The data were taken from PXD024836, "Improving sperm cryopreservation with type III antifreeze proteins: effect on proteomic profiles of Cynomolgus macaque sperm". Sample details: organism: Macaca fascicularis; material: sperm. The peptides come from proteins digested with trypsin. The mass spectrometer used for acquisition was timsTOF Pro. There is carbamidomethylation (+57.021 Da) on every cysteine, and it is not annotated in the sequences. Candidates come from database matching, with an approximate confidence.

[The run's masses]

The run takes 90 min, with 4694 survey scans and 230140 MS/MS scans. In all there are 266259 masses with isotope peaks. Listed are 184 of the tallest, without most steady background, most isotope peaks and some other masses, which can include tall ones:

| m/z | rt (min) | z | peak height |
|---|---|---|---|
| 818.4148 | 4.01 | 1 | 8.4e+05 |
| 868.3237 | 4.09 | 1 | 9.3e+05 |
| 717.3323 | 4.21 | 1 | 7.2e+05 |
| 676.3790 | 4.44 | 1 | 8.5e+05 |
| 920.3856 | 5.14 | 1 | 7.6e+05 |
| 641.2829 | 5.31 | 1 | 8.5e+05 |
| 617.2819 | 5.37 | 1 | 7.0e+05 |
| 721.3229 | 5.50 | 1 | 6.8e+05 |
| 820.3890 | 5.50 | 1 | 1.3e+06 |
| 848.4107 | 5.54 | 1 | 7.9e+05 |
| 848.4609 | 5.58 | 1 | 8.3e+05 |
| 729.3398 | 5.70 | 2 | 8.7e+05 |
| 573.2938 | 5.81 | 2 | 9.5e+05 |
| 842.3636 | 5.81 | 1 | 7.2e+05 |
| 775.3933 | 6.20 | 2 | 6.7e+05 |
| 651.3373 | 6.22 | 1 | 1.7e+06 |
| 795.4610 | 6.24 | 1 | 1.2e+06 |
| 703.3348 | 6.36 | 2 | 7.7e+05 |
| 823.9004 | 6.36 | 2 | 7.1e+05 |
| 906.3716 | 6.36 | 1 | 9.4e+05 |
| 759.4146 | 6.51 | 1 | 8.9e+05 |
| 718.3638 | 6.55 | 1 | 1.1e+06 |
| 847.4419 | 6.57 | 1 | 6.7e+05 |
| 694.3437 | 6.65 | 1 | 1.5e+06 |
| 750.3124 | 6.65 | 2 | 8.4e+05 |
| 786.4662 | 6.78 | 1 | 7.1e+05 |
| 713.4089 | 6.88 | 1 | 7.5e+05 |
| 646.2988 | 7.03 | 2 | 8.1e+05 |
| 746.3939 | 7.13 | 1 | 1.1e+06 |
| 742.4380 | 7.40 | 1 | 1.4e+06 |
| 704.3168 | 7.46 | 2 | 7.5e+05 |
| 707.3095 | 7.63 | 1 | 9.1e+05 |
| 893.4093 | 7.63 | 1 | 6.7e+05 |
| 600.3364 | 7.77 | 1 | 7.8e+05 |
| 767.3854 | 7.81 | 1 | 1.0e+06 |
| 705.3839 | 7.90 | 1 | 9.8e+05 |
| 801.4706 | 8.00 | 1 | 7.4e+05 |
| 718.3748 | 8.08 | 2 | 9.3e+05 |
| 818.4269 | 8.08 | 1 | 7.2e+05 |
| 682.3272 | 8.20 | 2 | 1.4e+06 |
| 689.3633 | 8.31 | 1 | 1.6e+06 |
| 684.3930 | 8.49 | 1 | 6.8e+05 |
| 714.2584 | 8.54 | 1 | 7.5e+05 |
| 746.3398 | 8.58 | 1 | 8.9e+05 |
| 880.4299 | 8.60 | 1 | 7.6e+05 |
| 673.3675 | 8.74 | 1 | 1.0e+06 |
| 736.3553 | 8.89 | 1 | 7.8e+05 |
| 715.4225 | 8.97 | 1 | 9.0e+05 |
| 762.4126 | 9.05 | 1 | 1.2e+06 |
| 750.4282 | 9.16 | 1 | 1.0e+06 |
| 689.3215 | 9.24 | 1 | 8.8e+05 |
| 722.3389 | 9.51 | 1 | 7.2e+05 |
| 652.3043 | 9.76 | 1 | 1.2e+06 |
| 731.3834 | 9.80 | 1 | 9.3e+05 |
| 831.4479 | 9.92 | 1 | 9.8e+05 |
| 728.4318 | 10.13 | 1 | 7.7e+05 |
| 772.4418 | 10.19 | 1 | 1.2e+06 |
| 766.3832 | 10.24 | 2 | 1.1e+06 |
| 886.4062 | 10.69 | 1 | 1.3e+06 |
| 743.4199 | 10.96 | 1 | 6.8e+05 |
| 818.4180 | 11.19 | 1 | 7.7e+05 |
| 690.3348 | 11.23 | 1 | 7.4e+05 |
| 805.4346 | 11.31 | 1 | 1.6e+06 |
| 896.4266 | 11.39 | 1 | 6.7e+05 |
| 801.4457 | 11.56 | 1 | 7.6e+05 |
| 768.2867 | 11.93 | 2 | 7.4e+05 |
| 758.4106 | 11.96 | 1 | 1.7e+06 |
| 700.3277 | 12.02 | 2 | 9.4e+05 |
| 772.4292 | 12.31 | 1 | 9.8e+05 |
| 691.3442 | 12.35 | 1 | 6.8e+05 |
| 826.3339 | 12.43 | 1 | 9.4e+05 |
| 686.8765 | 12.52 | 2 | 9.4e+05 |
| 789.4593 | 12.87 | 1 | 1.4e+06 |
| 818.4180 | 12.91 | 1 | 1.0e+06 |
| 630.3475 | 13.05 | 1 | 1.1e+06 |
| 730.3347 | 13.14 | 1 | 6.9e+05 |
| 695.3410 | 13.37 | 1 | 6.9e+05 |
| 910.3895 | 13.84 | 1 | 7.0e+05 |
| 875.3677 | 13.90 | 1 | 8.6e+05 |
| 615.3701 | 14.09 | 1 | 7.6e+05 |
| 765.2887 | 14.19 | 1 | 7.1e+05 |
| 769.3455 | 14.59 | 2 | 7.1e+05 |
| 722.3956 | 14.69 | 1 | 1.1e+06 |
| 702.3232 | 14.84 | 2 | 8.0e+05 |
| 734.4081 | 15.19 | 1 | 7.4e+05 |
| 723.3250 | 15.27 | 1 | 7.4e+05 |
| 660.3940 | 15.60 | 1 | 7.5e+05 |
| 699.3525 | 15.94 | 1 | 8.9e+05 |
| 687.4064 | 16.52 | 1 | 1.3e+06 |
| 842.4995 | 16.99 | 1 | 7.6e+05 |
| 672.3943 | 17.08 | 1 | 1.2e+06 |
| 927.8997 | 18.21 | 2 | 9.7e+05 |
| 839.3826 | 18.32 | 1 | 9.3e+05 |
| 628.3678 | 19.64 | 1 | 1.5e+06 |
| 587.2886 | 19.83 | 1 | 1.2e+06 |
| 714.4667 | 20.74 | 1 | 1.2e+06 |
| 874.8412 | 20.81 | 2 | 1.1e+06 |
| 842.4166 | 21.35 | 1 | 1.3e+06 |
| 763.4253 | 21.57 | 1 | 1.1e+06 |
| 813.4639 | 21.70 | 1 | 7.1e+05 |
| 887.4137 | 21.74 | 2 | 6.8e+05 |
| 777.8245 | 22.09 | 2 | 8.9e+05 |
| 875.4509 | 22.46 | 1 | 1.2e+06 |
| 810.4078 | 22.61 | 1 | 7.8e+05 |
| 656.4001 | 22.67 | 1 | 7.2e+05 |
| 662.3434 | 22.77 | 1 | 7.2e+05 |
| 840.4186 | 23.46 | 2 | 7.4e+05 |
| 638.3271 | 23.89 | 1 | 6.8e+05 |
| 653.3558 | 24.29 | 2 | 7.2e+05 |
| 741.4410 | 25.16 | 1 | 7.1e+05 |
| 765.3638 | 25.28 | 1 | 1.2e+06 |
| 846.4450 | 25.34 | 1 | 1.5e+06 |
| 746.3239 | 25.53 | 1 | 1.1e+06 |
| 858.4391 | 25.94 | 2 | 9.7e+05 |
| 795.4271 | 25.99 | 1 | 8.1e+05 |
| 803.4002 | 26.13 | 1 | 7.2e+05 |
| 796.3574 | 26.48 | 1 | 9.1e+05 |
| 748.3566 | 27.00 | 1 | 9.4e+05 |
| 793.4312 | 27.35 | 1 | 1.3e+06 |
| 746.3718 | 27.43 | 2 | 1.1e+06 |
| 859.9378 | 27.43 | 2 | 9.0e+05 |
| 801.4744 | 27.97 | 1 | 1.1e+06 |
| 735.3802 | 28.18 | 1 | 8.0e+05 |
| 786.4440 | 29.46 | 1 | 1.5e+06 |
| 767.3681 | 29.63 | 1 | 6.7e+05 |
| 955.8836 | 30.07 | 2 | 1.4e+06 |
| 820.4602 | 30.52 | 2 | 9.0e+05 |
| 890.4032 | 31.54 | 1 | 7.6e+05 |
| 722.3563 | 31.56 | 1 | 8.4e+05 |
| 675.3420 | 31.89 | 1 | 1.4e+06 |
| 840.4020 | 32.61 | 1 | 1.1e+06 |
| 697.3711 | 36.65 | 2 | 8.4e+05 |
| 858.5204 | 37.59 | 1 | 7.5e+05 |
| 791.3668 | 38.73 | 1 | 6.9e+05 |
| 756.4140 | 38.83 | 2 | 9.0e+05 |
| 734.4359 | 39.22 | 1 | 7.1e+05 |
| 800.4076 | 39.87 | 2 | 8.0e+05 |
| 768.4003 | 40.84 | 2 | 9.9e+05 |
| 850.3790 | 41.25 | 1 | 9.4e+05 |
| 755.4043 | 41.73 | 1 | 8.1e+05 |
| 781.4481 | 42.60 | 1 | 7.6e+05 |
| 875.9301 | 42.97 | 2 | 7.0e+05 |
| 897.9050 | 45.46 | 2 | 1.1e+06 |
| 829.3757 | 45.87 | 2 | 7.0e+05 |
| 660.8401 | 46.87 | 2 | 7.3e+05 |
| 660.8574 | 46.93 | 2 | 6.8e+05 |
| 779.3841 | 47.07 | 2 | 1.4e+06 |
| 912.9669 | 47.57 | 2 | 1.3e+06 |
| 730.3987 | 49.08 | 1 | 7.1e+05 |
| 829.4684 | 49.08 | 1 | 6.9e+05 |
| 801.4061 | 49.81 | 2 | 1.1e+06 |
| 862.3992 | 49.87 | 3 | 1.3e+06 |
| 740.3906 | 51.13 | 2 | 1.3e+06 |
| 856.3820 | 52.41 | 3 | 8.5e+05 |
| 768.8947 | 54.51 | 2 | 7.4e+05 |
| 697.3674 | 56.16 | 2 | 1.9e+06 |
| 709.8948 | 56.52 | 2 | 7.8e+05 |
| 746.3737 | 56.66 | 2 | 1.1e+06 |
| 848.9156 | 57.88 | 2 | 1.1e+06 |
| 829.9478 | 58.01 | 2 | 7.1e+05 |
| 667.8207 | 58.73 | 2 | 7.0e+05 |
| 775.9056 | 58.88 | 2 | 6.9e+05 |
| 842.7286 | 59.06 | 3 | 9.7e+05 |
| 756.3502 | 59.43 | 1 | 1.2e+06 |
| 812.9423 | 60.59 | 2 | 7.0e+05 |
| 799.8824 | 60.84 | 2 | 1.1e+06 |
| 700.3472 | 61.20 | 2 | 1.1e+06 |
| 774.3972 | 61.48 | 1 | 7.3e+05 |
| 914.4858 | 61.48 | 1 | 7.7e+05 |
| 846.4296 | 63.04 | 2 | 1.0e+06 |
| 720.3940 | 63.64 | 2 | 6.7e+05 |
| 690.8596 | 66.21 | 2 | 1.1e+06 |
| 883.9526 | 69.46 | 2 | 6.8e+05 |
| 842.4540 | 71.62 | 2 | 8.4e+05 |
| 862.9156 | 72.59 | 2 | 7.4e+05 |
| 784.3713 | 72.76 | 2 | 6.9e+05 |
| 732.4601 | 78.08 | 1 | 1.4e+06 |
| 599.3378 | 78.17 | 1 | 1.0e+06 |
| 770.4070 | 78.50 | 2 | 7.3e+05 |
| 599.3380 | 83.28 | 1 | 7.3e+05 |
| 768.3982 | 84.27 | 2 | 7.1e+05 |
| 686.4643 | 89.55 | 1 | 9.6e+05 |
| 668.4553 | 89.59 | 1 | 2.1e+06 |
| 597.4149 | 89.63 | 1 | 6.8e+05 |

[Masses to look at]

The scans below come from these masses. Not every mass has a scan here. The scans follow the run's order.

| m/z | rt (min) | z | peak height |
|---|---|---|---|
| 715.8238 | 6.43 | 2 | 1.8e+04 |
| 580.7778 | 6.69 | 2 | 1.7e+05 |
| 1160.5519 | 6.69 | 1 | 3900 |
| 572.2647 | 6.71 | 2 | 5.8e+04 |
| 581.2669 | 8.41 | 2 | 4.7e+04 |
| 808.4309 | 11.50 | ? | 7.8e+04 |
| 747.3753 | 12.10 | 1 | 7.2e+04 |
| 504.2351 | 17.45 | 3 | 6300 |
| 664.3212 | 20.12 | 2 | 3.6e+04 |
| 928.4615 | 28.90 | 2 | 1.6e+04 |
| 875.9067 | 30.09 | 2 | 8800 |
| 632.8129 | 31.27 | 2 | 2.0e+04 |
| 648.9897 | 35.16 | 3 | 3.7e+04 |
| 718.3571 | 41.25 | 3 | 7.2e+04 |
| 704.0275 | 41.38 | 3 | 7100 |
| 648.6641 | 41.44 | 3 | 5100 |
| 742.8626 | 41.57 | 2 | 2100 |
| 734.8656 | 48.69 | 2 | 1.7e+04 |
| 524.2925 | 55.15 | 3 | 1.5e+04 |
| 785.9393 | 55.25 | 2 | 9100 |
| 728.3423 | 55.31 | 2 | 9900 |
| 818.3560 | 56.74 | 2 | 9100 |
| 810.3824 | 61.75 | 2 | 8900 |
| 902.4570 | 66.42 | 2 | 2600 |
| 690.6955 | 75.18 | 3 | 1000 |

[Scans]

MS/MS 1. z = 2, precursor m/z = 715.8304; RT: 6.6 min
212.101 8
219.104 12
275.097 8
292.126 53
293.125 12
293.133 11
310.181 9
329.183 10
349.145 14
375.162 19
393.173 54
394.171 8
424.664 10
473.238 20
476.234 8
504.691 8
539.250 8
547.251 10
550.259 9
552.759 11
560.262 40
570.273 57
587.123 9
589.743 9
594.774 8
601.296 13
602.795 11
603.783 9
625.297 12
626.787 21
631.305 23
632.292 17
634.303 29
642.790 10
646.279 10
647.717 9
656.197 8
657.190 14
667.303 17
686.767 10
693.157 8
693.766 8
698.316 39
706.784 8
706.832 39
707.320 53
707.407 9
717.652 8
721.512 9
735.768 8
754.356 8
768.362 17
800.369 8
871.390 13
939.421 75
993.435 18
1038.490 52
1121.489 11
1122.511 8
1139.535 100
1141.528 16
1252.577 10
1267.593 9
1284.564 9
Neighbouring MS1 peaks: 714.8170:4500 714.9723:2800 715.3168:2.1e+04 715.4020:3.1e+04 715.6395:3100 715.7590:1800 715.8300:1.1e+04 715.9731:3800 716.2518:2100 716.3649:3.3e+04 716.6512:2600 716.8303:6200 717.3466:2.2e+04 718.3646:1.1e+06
Leading candidate: YQTVGNHASYYK, 99%
Annotation: 473.238 y3, 560.262 y4, 631.305 y5, 768.362 y6, 939.421 y8, 1038.490 y9, 1139.535 y10, 570.273 y10^2, 1267.593 y11, 634.303 y11^2, 292.126 b2, 393.173 b3, 800.369 b7, 871.390 b8, 1121.489 b10, 1284.564 b11, 642.790 b11^2, 1122.511 y10-NH3, 625.297 y11-H2O^2, 275.097 b2-NH3, 375.162 b3-H2O, 646.279 b6-NH3, 706.832 parent-H2O^2, 707.320 parent-NH3^2

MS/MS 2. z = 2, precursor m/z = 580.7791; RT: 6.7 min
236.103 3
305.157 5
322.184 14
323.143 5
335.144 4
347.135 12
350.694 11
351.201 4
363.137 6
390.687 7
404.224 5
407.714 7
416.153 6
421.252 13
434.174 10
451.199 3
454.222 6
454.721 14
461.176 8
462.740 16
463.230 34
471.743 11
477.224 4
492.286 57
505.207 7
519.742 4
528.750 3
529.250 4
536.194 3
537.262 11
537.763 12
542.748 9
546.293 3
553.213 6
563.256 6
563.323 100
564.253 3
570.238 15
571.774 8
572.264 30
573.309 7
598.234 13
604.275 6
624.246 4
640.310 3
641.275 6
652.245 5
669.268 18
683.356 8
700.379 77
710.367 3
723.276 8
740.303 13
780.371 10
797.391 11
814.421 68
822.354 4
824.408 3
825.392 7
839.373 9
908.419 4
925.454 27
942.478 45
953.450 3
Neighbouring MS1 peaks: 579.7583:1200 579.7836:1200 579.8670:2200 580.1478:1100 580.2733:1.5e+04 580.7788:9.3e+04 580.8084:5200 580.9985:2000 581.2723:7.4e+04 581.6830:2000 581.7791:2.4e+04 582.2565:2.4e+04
Leading candidate: SMQNHAAVFR, 99%
Annotation: 322.184 y2, 421.252 y3, 492.286 y4, 563.323 y5, 700.379 y6, 350.694 y6^2, 814.421 y7, 407.714 y7^2, 942.478 y8, 471.743 y8^2, 537.262 y9^2, 347.135 b3, 461.176 b4, 598.234 b5, 669.268 b6, 740.303 b7, 839.373 b8, 305.157 y2-NH3, 404.224 y3-NH3, 546.293 y5-NH3, 683.356 y6-NH3, 797.391 y7-NH3, 925.454 y8-NH3, 463.230 y8-NH3^2, 528.750 y9-NH3^2, 652.245 b6-NH3, 723.276 b7-NH3, 822.354 b8-NH3, 570.238 a5, 641.275 a6, 571.774 parent-H2O^2, 572.264 parent-NH3^2, 323.143 NHA internal, 451.199 QNHA internal, 529.250 y9-NH3^2 isotope, 537.763 y9^2 isotope

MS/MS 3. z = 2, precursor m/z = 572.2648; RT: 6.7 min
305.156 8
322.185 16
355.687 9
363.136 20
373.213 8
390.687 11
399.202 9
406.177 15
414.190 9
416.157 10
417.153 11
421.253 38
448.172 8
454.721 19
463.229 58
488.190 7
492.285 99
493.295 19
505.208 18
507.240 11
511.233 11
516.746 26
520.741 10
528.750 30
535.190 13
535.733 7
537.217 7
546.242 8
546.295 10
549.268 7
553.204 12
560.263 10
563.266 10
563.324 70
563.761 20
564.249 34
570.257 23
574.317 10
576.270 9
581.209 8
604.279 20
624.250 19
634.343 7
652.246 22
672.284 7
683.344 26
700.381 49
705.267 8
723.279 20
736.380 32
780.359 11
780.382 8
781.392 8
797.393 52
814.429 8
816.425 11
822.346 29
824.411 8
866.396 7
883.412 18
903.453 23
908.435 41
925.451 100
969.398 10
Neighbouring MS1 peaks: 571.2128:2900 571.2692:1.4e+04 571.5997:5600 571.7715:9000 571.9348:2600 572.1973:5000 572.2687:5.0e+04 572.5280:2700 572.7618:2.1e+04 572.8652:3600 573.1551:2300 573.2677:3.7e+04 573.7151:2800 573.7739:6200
Against scan 2, this peptide measures about 17.03 Da lighter. The peaks in common include that scan's y2, y3, y4, y5 and y6. Shifted by that mass: that scan's b5 to 581.209, b6 to 652.246, b7 to 723.279, b8 to 822.346, y7 to 797.393.
Leading candidate: SMQN[Ammonia-loss]HAAVFR, 75%
Annotation: 322.185 y2, 421.253 y3, 492.285 y4, 563.324 y5, 700.381 y6, 797.393 y7, 399.202 y7^2, 925.451 y8, 463.229 y8^2, 528.750 y9^2, 581.209 b5, 652.246 b6, 723.279 b7, 822.346 b8, 305.156 y2-NH3, 546.295 y5-NH3, 390.687 y7-NH3^2, 908.435 y8-NH3, 454.721 y8-NH3^2, 705.267 b7-H2O, 624.250 a6, 563.266 parent-H2O^2, 363.136 QN[Ammonia-loss]H internal

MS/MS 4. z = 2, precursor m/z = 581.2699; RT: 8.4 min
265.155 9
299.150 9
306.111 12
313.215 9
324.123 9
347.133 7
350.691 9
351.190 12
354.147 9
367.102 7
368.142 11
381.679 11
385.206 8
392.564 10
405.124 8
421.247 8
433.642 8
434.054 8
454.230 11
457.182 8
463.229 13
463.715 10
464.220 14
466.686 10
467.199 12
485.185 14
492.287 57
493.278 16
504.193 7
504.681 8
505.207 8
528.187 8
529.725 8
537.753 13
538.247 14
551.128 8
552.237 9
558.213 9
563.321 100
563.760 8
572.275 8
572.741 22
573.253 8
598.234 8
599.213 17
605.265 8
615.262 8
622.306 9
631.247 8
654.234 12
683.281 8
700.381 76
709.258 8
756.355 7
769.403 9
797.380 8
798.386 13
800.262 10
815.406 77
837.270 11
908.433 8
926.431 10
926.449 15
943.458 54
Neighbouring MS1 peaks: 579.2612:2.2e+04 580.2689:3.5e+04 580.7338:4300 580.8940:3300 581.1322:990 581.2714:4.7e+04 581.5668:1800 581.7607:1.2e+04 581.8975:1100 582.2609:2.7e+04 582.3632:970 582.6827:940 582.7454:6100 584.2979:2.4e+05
Relative to scan 2, this peptide measures about 0.98 Da heavier. Recurring here: scan 2's b3, y3, y4, y5, y6 and y6^2. Moved by the same mass, divided by the ion's charge: that scan's b5 to 599.213, y7 to 815.406, y8 to 943.458, y9^2 to 537.753.
Leading candidate: SMQN[Deamidated]HAAVFR, 99%
Annotation: 421.247 y3, 492.287 y4, 563.321 y5, 700.381 y6, 350.691 y6^2, 815.406 y7, 943.458 y8, 537.753 y9^2, 347.133 b3, 599.213 b5, 798.386 y7-NH3, 926.449 y8-NH3, 463.715 y8-NH3^2, 324.123 N[Deamidated]HA internal

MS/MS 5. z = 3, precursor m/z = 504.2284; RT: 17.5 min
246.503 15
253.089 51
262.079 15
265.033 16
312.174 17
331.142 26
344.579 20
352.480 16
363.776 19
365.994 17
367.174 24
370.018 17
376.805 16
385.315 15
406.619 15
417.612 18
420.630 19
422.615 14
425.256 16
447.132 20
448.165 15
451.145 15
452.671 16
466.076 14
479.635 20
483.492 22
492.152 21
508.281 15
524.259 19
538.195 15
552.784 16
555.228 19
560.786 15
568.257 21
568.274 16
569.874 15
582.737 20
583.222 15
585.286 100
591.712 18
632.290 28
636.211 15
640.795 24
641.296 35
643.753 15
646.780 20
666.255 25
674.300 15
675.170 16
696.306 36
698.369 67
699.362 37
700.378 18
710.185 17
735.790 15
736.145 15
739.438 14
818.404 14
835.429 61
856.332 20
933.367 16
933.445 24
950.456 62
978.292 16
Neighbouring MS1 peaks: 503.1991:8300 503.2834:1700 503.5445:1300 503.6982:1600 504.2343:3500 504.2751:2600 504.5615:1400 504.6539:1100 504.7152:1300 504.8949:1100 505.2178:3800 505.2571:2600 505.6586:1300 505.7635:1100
Leading candidate: TECGIDHICIHR, 99%
Annotation: 312.174 y2, 425.256 y3, 585.286 y4, 698.369 y5, 835.429 y6, 950.456 y7, 560.786 y9^2, 640.795 y10^2, 568.257 y4-NH3, 818.404 y6-NH3, 632.290 y10-NH3^2, 696.306 y11-H2O^2, 331.142 CGI internal, 524.259 HICI internal, 641.296 y10^2 isotope

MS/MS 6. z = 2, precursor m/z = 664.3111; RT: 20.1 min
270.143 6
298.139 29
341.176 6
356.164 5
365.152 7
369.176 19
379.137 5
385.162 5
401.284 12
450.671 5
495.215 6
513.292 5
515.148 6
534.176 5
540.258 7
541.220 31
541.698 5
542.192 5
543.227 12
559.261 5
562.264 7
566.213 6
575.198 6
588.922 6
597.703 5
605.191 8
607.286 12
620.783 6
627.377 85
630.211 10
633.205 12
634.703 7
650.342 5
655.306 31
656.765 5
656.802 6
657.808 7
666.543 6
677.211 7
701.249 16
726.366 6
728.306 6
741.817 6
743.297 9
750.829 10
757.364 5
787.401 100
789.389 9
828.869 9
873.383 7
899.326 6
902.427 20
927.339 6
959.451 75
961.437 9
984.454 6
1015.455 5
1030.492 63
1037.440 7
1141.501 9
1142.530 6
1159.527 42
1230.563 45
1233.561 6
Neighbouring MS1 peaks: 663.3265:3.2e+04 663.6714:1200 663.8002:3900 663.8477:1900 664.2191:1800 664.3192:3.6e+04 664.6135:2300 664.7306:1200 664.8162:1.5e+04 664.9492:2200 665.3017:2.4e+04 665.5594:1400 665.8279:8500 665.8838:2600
Leading candidate: PAEAGDCPEILR, 99%
Annotation: 401.284 y3, 627.377 y5, 787.401 y6, 902.427 y7, 959.451 y8, 1030.492 y9, 1159.527 y10, 1230.563 y11, 298.139 b3, 369.176 b4, 541.220 b6, 701.249 b7, 927.339 b9, 513.292 y4-NH3, 1141.501 y10-H2O, 270.143 a3, 341.176 a4, 655.306 parent-H2O^2

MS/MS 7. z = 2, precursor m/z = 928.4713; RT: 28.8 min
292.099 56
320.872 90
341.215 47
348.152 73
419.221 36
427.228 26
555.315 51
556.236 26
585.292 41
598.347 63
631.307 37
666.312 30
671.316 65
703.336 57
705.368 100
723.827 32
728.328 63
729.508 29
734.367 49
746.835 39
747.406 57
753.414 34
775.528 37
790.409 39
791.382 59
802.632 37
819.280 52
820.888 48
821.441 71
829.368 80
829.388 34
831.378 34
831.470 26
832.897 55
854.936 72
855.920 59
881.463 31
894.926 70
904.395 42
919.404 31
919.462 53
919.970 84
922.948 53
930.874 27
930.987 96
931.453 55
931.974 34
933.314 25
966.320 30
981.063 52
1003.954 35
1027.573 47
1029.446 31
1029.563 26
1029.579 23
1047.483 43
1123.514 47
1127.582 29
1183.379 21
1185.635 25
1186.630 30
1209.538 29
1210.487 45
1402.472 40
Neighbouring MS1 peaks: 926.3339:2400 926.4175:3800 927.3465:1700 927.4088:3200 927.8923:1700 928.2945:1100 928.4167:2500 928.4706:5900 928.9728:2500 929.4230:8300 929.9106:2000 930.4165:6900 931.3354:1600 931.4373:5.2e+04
Leading candidate: FEAVHSGTPVTNNLLEK, 99%
Annotation: 831.470 y7, 1027.573 y9, 1185.635 y11, 705.368 y13^2, 790.409 y15^2, 854.936 y16^2, 348.152 b3, 671.316 b6, 728.328 b7, 829.388 b8, 734.367 b14^2, 598.347 y5-H2O, 919.462 parent-H2O^2, 919.970 parent-NH3^2, 341.215 NLL internal, 1186.630 y11 isotope

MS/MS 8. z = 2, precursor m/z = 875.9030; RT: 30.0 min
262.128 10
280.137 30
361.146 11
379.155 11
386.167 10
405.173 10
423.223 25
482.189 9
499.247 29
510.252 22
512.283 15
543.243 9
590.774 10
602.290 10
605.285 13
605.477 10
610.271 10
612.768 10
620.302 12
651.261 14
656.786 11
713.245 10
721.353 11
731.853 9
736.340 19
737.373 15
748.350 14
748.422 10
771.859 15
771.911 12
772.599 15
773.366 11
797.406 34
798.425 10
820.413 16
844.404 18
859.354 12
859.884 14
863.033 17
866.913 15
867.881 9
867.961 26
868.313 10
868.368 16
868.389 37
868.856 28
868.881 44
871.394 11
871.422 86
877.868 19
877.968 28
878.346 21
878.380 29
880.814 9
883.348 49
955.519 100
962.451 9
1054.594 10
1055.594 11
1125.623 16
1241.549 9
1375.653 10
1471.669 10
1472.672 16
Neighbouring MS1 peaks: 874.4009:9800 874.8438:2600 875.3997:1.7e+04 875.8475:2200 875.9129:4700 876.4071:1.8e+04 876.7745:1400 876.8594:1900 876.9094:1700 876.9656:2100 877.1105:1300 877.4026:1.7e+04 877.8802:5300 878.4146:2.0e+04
Leading candidate: HAAPCNSIYNISFEK, 80%
Annotation: 423.223 y3, 510.252 y4, 737.373 y6, 1471.669 y12, 736.340 y12^2, 771.859 y13^2, 280.137 b3, 651.261 b6, 1241.549 b11, 262.128 b3-H2O, 612.768 b11-NH3^2, 866.913 parent-H2O^2, 1472.672 y12 isotope

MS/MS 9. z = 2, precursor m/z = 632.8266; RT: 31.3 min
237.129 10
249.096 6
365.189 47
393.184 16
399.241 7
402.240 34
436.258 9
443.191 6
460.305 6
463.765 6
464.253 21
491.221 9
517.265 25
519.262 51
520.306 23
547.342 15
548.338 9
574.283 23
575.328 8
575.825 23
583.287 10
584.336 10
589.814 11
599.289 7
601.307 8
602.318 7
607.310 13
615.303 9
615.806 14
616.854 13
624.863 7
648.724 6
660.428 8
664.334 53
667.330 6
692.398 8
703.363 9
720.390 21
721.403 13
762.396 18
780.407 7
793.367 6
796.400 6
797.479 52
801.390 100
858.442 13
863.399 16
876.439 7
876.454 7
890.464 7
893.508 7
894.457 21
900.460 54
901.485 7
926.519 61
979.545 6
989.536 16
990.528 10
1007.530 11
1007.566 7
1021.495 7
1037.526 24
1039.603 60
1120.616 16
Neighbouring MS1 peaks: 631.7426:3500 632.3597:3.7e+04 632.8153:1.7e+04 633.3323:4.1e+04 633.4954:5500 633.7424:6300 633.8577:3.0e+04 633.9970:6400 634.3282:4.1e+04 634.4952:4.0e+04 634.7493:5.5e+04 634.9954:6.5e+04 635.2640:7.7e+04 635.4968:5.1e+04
Leading candidate: VQHVHFDGLGR, 99%
Annotation: 402.240 y4, 517.265 y5, 664.334 y6, 801.390 y7, 900.460 y8, 1037.526 y9, 519.262 y9^2, 583.287 y10^2, 365.189 b3, 464.253 b4, 601.307 b5, 863.399 b7, 574.283 y10-H2O^2, 436.258 a4, 237.129 HV internal

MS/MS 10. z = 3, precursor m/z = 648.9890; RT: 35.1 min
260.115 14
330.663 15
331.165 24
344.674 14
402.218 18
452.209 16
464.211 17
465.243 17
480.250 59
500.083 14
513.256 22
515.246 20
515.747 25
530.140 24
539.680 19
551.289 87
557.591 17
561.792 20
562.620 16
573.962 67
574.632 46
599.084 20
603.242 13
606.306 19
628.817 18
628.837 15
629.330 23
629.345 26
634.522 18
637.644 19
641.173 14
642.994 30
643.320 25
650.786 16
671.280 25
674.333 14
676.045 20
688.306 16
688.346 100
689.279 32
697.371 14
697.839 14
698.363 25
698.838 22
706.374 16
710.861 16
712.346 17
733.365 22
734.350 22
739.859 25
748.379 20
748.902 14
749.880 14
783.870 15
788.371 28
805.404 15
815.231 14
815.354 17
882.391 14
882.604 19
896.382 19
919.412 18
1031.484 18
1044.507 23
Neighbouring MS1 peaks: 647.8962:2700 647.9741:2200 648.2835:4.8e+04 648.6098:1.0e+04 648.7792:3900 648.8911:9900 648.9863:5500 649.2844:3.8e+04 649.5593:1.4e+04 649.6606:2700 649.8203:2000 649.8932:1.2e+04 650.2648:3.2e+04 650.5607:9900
Leading candidate: ELVMESVKAGAPGKPEM[Oxidation]R, 20%; M[Oxidation]EGLSEYQRNFLWKK, 20%
Annotation (top candidate): 733.365 y6, 628.837 y12^2, 788.371 b7, 642.994 parent-H2O^3, 643.320 parent-NH3^3

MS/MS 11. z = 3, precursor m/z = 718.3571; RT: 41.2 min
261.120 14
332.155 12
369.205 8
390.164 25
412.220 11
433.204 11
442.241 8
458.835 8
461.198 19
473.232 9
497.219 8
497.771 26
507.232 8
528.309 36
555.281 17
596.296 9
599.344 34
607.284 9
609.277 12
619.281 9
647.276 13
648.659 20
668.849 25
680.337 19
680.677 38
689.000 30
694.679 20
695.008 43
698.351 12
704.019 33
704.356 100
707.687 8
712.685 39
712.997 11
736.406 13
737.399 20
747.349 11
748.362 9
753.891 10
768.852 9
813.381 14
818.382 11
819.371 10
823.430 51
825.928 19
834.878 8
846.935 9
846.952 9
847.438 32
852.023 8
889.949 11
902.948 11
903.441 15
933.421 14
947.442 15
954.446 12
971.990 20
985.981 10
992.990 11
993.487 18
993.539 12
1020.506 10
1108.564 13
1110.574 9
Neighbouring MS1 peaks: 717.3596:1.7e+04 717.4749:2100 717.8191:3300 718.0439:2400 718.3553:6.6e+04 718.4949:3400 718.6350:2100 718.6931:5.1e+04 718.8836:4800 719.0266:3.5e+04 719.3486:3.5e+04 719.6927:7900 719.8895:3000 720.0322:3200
Leading candidate: APYEWK[Carbamyl]NLDGISHAPNAVK, 75%
Annotation: 528.309 y5, 599.344 y6, 736.406 y7, 823.430 y8, 412.220 y8^2, 993.539 y10, 1108.564 y11, 753.891 y14^2, 846.935 y15^2, 992.990 y17^2, 694.679 y18^3, 332.155 b3, 461.198 b4, 647.276 b5, 818.382 b6, 609.277 b10^2, 813.381 b14^2, 954.446 b17^2, 902.948 y16-NH3^2, 768.852 b13-H2O^2, 433.204 a4, 619.281 a5, 712.685 parent-NH3^3, 390.164 PYE internal, 695.008 y18^3 isotope, 993.487 y17^2 isotope

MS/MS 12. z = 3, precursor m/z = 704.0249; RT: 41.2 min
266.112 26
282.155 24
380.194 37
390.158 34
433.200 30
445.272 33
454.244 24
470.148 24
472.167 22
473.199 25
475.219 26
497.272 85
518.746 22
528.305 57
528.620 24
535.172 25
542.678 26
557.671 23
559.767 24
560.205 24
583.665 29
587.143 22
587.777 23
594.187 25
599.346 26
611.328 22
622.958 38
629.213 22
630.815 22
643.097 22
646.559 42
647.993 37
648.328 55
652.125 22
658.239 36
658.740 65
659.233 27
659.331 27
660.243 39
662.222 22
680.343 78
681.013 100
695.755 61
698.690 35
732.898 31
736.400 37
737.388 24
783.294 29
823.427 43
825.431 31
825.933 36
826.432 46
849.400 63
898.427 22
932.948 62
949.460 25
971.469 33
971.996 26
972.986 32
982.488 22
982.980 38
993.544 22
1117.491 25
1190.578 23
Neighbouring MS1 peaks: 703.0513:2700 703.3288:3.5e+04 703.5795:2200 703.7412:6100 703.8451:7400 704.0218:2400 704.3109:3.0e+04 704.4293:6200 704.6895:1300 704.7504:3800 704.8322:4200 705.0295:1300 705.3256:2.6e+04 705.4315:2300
Leading candidate: APYEWKNLDGISHAPNAVK, 99%
Annotation: 528.305 y5, 599.346 y6, 736.400 y7, 823.427 y8, 993.544 y10, 497.272 y10^2, 611.328 y12^2, 825.431 y15^2, 971.469 y17^2, 647.993 y17^3, 680.343 y18^3, 587.777 b10^2, 932.948 b17^2, 982.488 b18^2, 659.331 y13-H2O^2, 648.328 y17^3 isotope, 825.933 y15^2 isotope, 826.432 y15^2 2nd isotope

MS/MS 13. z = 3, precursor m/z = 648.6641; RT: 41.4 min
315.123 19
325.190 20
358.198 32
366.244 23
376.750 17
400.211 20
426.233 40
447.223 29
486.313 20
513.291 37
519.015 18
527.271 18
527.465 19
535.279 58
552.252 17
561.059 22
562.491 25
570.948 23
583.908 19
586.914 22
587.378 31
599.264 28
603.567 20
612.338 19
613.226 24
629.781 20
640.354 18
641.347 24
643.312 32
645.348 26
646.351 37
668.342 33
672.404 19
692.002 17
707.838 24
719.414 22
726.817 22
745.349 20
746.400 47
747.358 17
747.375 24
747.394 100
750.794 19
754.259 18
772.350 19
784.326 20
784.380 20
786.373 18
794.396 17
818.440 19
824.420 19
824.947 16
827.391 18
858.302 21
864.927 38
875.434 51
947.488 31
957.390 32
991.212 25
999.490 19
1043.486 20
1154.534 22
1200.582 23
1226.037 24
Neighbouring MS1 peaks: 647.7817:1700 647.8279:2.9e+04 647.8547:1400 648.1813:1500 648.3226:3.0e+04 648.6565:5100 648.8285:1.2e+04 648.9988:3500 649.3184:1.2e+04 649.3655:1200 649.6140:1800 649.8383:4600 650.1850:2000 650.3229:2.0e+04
Leading candidate: SKPSLQLEDAETDELLR, 90%
Annotation: 645.348 y5, 746.400 y6, 875.434 y7, 864.927 y15^2, 400.211 b4, 513.291 b5, 641.347 b6, 535.279 b10^2, 707.838 b13^2, 772.350 b14^2, 1043.486 y9-H2O, 643.312 y11-H2O^2

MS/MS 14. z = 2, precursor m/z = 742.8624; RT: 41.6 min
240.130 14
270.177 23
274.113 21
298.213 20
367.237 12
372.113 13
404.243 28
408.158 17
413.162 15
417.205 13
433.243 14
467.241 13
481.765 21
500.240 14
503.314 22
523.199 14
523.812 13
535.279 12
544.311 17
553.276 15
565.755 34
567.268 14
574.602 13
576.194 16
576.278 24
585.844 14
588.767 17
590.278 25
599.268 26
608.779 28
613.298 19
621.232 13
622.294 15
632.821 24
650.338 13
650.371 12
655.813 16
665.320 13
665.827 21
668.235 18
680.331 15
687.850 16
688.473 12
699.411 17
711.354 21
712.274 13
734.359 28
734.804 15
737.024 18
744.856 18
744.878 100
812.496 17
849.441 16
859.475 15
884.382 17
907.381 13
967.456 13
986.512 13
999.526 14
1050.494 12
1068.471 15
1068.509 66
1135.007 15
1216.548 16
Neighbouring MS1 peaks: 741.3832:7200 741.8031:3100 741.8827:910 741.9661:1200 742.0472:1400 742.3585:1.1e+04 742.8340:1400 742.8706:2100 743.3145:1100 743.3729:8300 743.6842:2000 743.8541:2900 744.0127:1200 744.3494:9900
Leading candidate: GVLM[Oxidation]TDSDFVSAVK, 85%
Annotation: 404.243 y4, 503.314 y5, 650.371 y6, 967.456 y9, 1068.509 y10, 270.177 b3, 417.205 b4, 1050.494 y10-H2O, 599.268 y11-H2O^2, 655.813 y12-H2O^2, 500.240 b5-H2O, 734.359 parent-NH3^2

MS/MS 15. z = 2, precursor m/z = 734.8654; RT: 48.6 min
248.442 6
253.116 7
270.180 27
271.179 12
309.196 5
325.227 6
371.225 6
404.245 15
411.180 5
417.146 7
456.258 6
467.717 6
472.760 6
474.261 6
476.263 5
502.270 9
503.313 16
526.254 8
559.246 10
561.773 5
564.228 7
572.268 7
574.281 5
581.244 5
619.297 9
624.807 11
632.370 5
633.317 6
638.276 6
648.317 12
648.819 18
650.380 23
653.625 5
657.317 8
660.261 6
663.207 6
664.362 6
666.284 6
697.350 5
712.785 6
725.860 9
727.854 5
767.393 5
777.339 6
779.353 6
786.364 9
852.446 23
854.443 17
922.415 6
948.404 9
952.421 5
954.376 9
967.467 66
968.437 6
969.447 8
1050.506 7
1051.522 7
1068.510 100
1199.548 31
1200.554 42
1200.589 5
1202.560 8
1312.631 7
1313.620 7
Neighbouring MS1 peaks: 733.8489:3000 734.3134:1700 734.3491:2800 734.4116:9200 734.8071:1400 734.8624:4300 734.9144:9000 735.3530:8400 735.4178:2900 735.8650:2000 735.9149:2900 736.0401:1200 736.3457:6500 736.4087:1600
Relative to scan 14, the neutral mass is about 15.99 Da lighter. The peaks in common include scan 14's b3, y4, y5, y6, y9 and y10.
Leading candidate: GVLMTDSDFVSAVK, 99%
Annotation: 404.245 y4, 503.313 y5, 650.380 y6, 852.446 y8, 967.467 y9, 1068.510 y10, 1199.548 y11, 1312.631 y12, 270.180 b3, 502.270 b5, 632.370 y6-H2O, 1050.506 y10-H2O, 526.254 y10-NH3^2, 697.350 y13-H2O^2, 948.404 b9-H2O, 725.860 parent-H2O^2, 1200.554 y11 isotope

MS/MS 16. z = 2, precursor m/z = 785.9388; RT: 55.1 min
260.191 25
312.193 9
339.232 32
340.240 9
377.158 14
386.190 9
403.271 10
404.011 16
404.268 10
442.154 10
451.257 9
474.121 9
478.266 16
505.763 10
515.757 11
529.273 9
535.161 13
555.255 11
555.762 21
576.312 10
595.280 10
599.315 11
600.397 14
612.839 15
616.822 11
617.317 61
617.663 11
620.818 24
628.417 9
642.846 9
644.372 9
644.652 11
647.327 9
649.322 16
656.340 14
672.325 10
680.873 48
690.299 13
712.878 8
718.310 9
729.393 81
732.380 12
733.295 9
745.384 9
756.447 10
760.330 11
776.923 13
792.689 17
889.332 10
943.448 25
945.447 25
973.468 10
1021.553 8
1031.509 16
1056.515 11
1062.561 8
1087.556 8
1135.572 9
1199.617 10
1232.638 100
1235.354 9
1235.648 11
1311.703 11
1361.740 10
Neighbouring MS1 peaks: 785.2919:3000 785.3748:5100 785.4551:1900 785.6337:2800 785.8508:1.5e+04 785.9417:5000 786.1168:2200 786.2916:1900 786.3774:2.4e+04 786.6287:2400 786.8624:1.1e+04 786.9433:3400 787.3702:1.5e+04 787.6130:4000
Leading candidate: LPKPDYNDLLAAIK, 90%
Annotation: 260.191 y2, 1135.572 y10, 1232.638 y11, 616.822 y11^2, 680.873 y12^2, 729.393 y13^2, 339.232 b3, 943.448 b8, 1056.515 b9, 620.818 b11^2, 1311.703 b12, 656.340 b12^2, 712.878 b13^2, 576.312 b10-H2O^2, 647.327 b12-H2O^2, 776.923 parent-H2O^2

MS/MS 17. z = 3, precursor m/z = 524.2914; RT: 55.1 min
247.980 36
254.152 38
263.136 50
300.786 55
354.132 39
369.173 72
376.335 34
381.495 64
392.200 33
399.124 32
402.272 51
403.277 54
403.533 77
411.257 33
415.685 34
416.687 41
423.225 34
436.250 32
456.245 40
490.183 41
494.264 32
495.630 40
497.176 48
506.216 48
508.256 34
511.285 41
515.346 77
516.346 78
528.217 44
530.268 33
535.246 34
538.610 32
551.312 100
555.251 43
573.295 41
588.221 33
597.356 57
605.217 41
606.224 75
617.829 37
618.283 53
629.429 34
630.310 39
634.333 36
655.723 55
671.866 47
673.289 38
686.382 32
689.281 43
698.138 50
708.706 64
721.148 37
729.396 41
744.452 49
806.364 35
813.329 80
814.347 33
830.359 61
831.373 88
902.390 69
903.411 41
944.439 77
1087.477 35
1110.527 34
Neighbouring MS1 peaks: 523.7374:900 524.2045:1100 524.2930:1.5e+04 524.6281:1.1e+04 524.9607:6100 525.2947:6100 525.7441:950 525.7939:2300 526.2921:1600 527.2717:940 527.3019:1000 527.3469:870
Leading candidate: LPKPDYNDLLAAIK, 90%
Annotation: 402.272 y4, 515.346 y5, 729.396 y13^2, 551.312 b5, 671.866 y12-H2O^2

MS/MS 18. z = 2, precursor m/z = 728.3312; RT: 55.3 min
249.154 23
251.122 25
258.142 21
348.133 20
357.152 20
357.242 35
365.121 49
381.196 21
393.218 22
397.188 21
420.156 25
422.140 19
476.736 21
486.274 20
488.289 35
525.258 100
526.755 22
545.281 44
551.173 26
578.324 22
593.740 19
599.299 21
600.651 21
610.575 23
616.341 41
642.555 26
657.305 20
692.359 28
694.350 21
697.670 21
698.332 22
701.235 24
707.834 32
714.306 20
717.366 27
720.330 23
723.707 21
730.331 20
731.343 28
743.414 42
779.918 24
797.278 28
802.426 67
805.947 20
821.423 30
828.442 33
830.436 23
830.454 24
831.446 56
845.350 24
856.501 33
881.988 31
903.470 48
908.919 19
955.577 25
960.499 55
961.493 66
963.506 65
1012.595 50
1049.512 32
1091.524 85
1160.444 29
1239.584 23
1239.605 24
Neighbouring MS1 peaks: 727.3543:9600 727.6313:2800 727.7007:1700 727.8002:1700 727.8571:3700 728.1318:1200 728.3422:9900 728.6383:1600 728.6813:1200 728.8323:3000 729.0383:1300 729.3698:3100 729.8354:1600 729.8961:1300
Leading candidate: GCFMGTWQMPLK, 90%
Annotation: 357.242 y3, 488.289 y4, 616.341 y5, 802.426 y6, 903.470 y7, 960.499 y8, 1091.524 y9, 365.121 b3

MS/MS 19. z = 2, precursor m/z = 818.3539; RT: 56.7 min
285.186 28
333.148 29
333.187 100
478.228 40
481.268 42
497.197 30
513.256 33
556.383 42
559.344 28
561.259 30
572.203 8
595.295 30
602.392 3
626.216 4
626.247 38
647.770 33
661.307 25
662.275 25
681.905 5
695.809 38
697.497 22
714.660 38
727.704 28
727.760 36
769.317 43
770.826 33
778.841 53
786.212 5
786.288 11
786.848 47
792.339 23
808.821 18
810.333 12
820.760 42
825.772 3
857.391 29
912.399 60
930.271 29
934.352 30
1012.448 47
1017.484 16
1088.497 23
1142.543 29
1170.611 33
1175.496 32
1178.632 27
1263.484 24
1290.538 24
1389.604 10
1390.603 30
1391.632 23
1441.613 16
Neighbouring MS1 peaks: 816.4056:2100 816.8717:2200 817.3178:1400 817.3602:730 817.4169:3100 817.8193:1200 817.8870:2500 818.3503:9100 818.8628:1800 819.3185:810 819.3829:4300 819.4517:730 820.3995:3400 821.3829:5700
Leading candidate: VM[Oxidation]VDYTGMENFWK, 90%
Annotation: 333.187 y2, 1012.448 y8, 1290.538 y10, 1389.604 y11

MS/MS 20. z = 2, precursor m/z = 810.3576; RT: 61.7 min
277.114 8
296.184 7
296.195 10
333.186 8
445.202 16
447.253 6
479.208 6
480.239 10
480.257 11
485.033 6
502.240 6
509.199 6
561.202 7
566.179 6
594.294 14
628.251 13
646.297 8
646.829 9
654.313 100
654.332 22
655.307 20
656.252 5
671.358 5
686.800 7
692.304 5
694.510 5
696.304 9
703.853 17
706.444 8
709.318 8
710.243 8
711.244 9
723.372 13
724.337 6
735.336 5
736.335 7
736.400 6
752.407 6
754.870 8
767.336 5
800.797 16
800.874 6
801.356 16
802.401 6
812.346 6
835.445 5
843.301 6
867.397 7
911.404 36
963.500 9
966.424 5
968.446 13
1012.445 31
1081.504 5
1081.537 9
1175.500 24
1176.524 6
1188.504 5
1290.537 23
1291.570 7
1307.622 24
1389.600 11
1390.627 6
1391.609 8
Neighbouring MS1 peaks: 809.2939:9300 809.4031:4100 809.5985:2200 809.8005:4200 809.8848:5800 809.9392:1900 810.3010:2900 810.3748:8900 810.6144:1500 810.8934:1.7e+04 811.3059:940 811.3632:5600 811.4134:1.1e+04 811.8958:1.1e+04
Compared with scan 19, this peptide measures about 15.99 Da lighter. Shared peaks include that scan's y2, y8, y10 and y11.
Leading candidate: VMVDYTGMENFWK, 99%
Annotation: 333.186 y2, 480.257 y3, 594.294 y4, 911.404 y7, 1012.445 y8, 1175.500 y9, 1290.537 y10, 1389.600 y11, 445.202 b4, 709.318 b6, 686.800 y11-NH3^2, 801.356 parent-H2O^2, 479.208 VDYT internal, 509.199 MVDY internal

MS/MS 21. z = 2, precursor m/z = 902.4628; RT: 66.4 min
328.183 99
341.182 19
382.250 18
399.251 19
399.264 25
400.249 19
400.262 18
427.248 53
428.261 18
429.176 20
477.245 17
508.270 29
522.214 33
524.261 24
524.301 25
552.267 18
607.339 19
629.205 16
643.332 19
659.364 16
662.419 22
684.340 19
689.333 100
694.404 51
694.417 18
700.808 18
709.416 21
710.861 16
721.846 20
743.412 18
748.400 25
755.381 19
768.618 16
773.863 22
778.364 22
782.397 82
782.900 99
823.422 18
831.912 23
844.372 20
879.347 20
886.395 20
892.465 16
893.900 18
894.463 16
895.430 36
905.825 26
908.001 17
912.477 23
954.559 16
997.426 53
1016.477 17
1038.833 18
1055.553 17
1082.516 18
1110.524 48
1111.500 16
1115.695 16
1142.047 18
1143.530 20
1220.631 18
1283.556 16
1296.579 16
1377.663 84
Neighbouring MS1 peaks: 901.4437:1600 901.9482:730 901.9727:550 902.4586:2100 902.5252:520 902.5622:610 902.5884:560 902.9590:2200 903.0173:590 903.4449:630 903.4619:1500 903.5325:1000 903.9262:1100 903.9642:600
Leading candidate: VLDVPAVIFDNGSGLCK, 90%
Annotation: 477.245 y4, 997.426 y9, 1110.524 y10, 1377.663 y13, 689.333 y13^2, 328.183 b3, 427.248 b4, 524.301 b5, 694.417 b7, 954.559 b9

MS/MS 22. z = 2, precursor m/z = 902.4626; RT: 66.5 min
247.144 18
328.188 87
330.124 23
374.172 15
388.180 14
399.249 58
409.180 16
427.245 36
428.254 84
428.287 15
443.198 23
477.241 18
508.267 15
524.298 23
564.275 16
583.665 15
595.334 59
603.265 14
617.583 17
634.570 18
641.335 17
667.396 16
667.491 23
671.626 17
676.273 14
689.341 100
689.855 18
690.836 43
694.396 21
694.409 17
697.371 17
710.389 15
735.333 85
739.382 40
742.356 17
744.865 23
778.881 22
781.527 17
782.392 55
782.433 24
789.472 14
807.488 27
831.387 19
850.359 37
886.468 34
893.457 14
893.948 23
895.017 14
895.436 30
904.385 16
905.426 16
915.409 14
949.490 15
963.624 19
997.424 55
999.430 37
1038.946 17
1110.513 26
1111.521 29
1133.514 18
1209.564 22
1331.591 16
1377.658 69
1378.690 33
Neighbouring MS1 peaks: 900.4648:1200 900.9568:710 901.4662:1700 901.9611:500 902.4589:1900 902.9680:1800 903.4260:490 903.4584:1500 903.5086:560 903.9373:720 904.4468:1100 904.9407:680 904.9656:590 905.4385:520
The same precursor as scan 21 and at about the same time. Shared peaks include scan 21's b4, b5, b7, y4, y9, y10, y13 and y13^2.
Leading candidate: VLDVPAVIFDNGSGLCK, 99%
Annotation: 477.241 y4, 564.275 y5, 735.333 y7, 850.359 y8, 997.424 y9, 1110.513 y10, 1209.564 y11, 1377.658 y13, 689.341 y13^2, 328.188 b3, 427.245 b4, 524.298 b5, 595.334 b6, 694.409 b7, 807.488 b8, 789.472 b8-H2O, 893.457 parent-H2O^2, 893.948 parent-NH3^2, 1111.521 y10 isotope

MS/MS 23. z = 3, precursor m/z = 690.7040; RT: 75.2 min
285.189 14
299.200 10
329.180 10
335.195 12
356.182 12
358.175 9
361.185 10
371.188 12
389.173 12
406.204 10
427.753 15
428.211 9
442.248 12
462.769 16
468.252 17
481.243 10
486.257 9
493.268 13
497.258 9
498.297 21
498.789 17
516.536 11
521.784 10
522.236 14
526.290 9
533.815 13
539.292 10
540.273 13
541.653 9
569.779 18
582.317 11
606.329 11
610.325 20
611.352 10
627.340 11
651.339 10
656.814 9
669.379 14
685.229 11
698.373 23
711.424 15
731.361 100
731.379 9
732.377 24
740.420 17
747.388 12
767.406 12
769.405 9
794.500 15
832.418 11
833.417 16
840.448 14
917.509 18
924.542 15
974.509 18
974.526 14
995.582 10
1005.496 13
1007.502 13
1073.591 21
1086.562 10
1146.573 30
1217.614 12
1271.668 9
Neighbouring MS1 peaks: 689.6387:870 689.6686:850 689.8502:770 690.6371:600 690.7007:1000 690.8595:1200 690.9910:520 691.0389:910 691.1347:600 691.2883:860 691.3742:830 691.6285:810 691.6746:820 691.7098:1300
Leading candidate: IISGGLAGALAAAATTPLDVCK, 90%
Annotation: 406.204 y3, 731.379 y6, 832.418 y7, 1146.573 y11, 1217.614 y12, 669.379 b8, 740.420 b9, 924.542 b11, 995.582 b12

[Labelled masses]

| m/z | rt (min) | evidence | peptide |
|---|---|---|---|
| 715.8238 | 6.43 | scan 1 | YQTVGNHASYYK |
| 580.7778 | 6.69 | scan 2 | SMQNHAAVFR |
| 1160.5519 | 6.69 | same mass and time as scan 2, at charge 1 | SMQNHAAVFR |
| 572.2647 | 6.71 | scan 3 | SMQN[Ammonia-loss]HAAVFR (uncertain) |
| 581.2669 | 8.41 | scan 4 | SMQN[Deamidated]HAAVFR |
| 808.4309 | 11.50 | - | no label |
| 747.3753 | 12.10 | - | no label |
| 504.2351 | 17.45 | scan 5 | TECGIDHICIHR |
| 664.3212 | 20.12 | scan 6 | PAEAGDCPEILR |
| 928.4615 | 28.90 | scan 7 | FEAVHSGTPVTNNLLEK |
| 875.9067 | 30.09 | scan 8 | HAAPCNSIYNISFEK (uncertain) |
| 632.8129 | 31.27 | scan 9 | VQHVHFDGLGR |
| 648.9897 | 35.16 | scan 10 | ELVMESVKAGAPGKPEM[Oxidation]R (only a guess) |
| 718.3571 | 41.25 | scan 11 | APYEWK[Carbamyl]NLDGISHAPNAVK (uncertain) |
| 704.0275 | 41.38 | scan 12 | APYEWKNLDGISHAPNAVK |
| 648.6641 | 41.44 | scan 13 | SKPSLQLEDAETDELLR |
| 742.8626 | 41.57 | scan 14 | GVLM[Oxidation]TDSDFVSAVK |
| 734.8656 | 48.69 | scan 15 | GVLMTDSDFVSAVK |
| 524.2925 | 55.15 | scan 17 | LPKPDYNDLLAAIK |
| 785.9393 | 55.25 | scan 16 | LPKPDYNDLLAAIK |
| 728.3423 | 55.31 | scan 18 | GCFMGTWQMPLK |
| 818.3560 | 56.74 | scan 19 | VM[Oxidation]VDYTGMENFWK |
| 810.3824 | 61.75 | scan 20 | VMVDYTGMENFWK |
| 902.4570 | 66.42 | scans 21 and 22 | VLDVPAVIFDNGSGLCK |
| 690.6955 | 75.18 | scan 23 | IISGGLAGALAAAATTPLDVCK |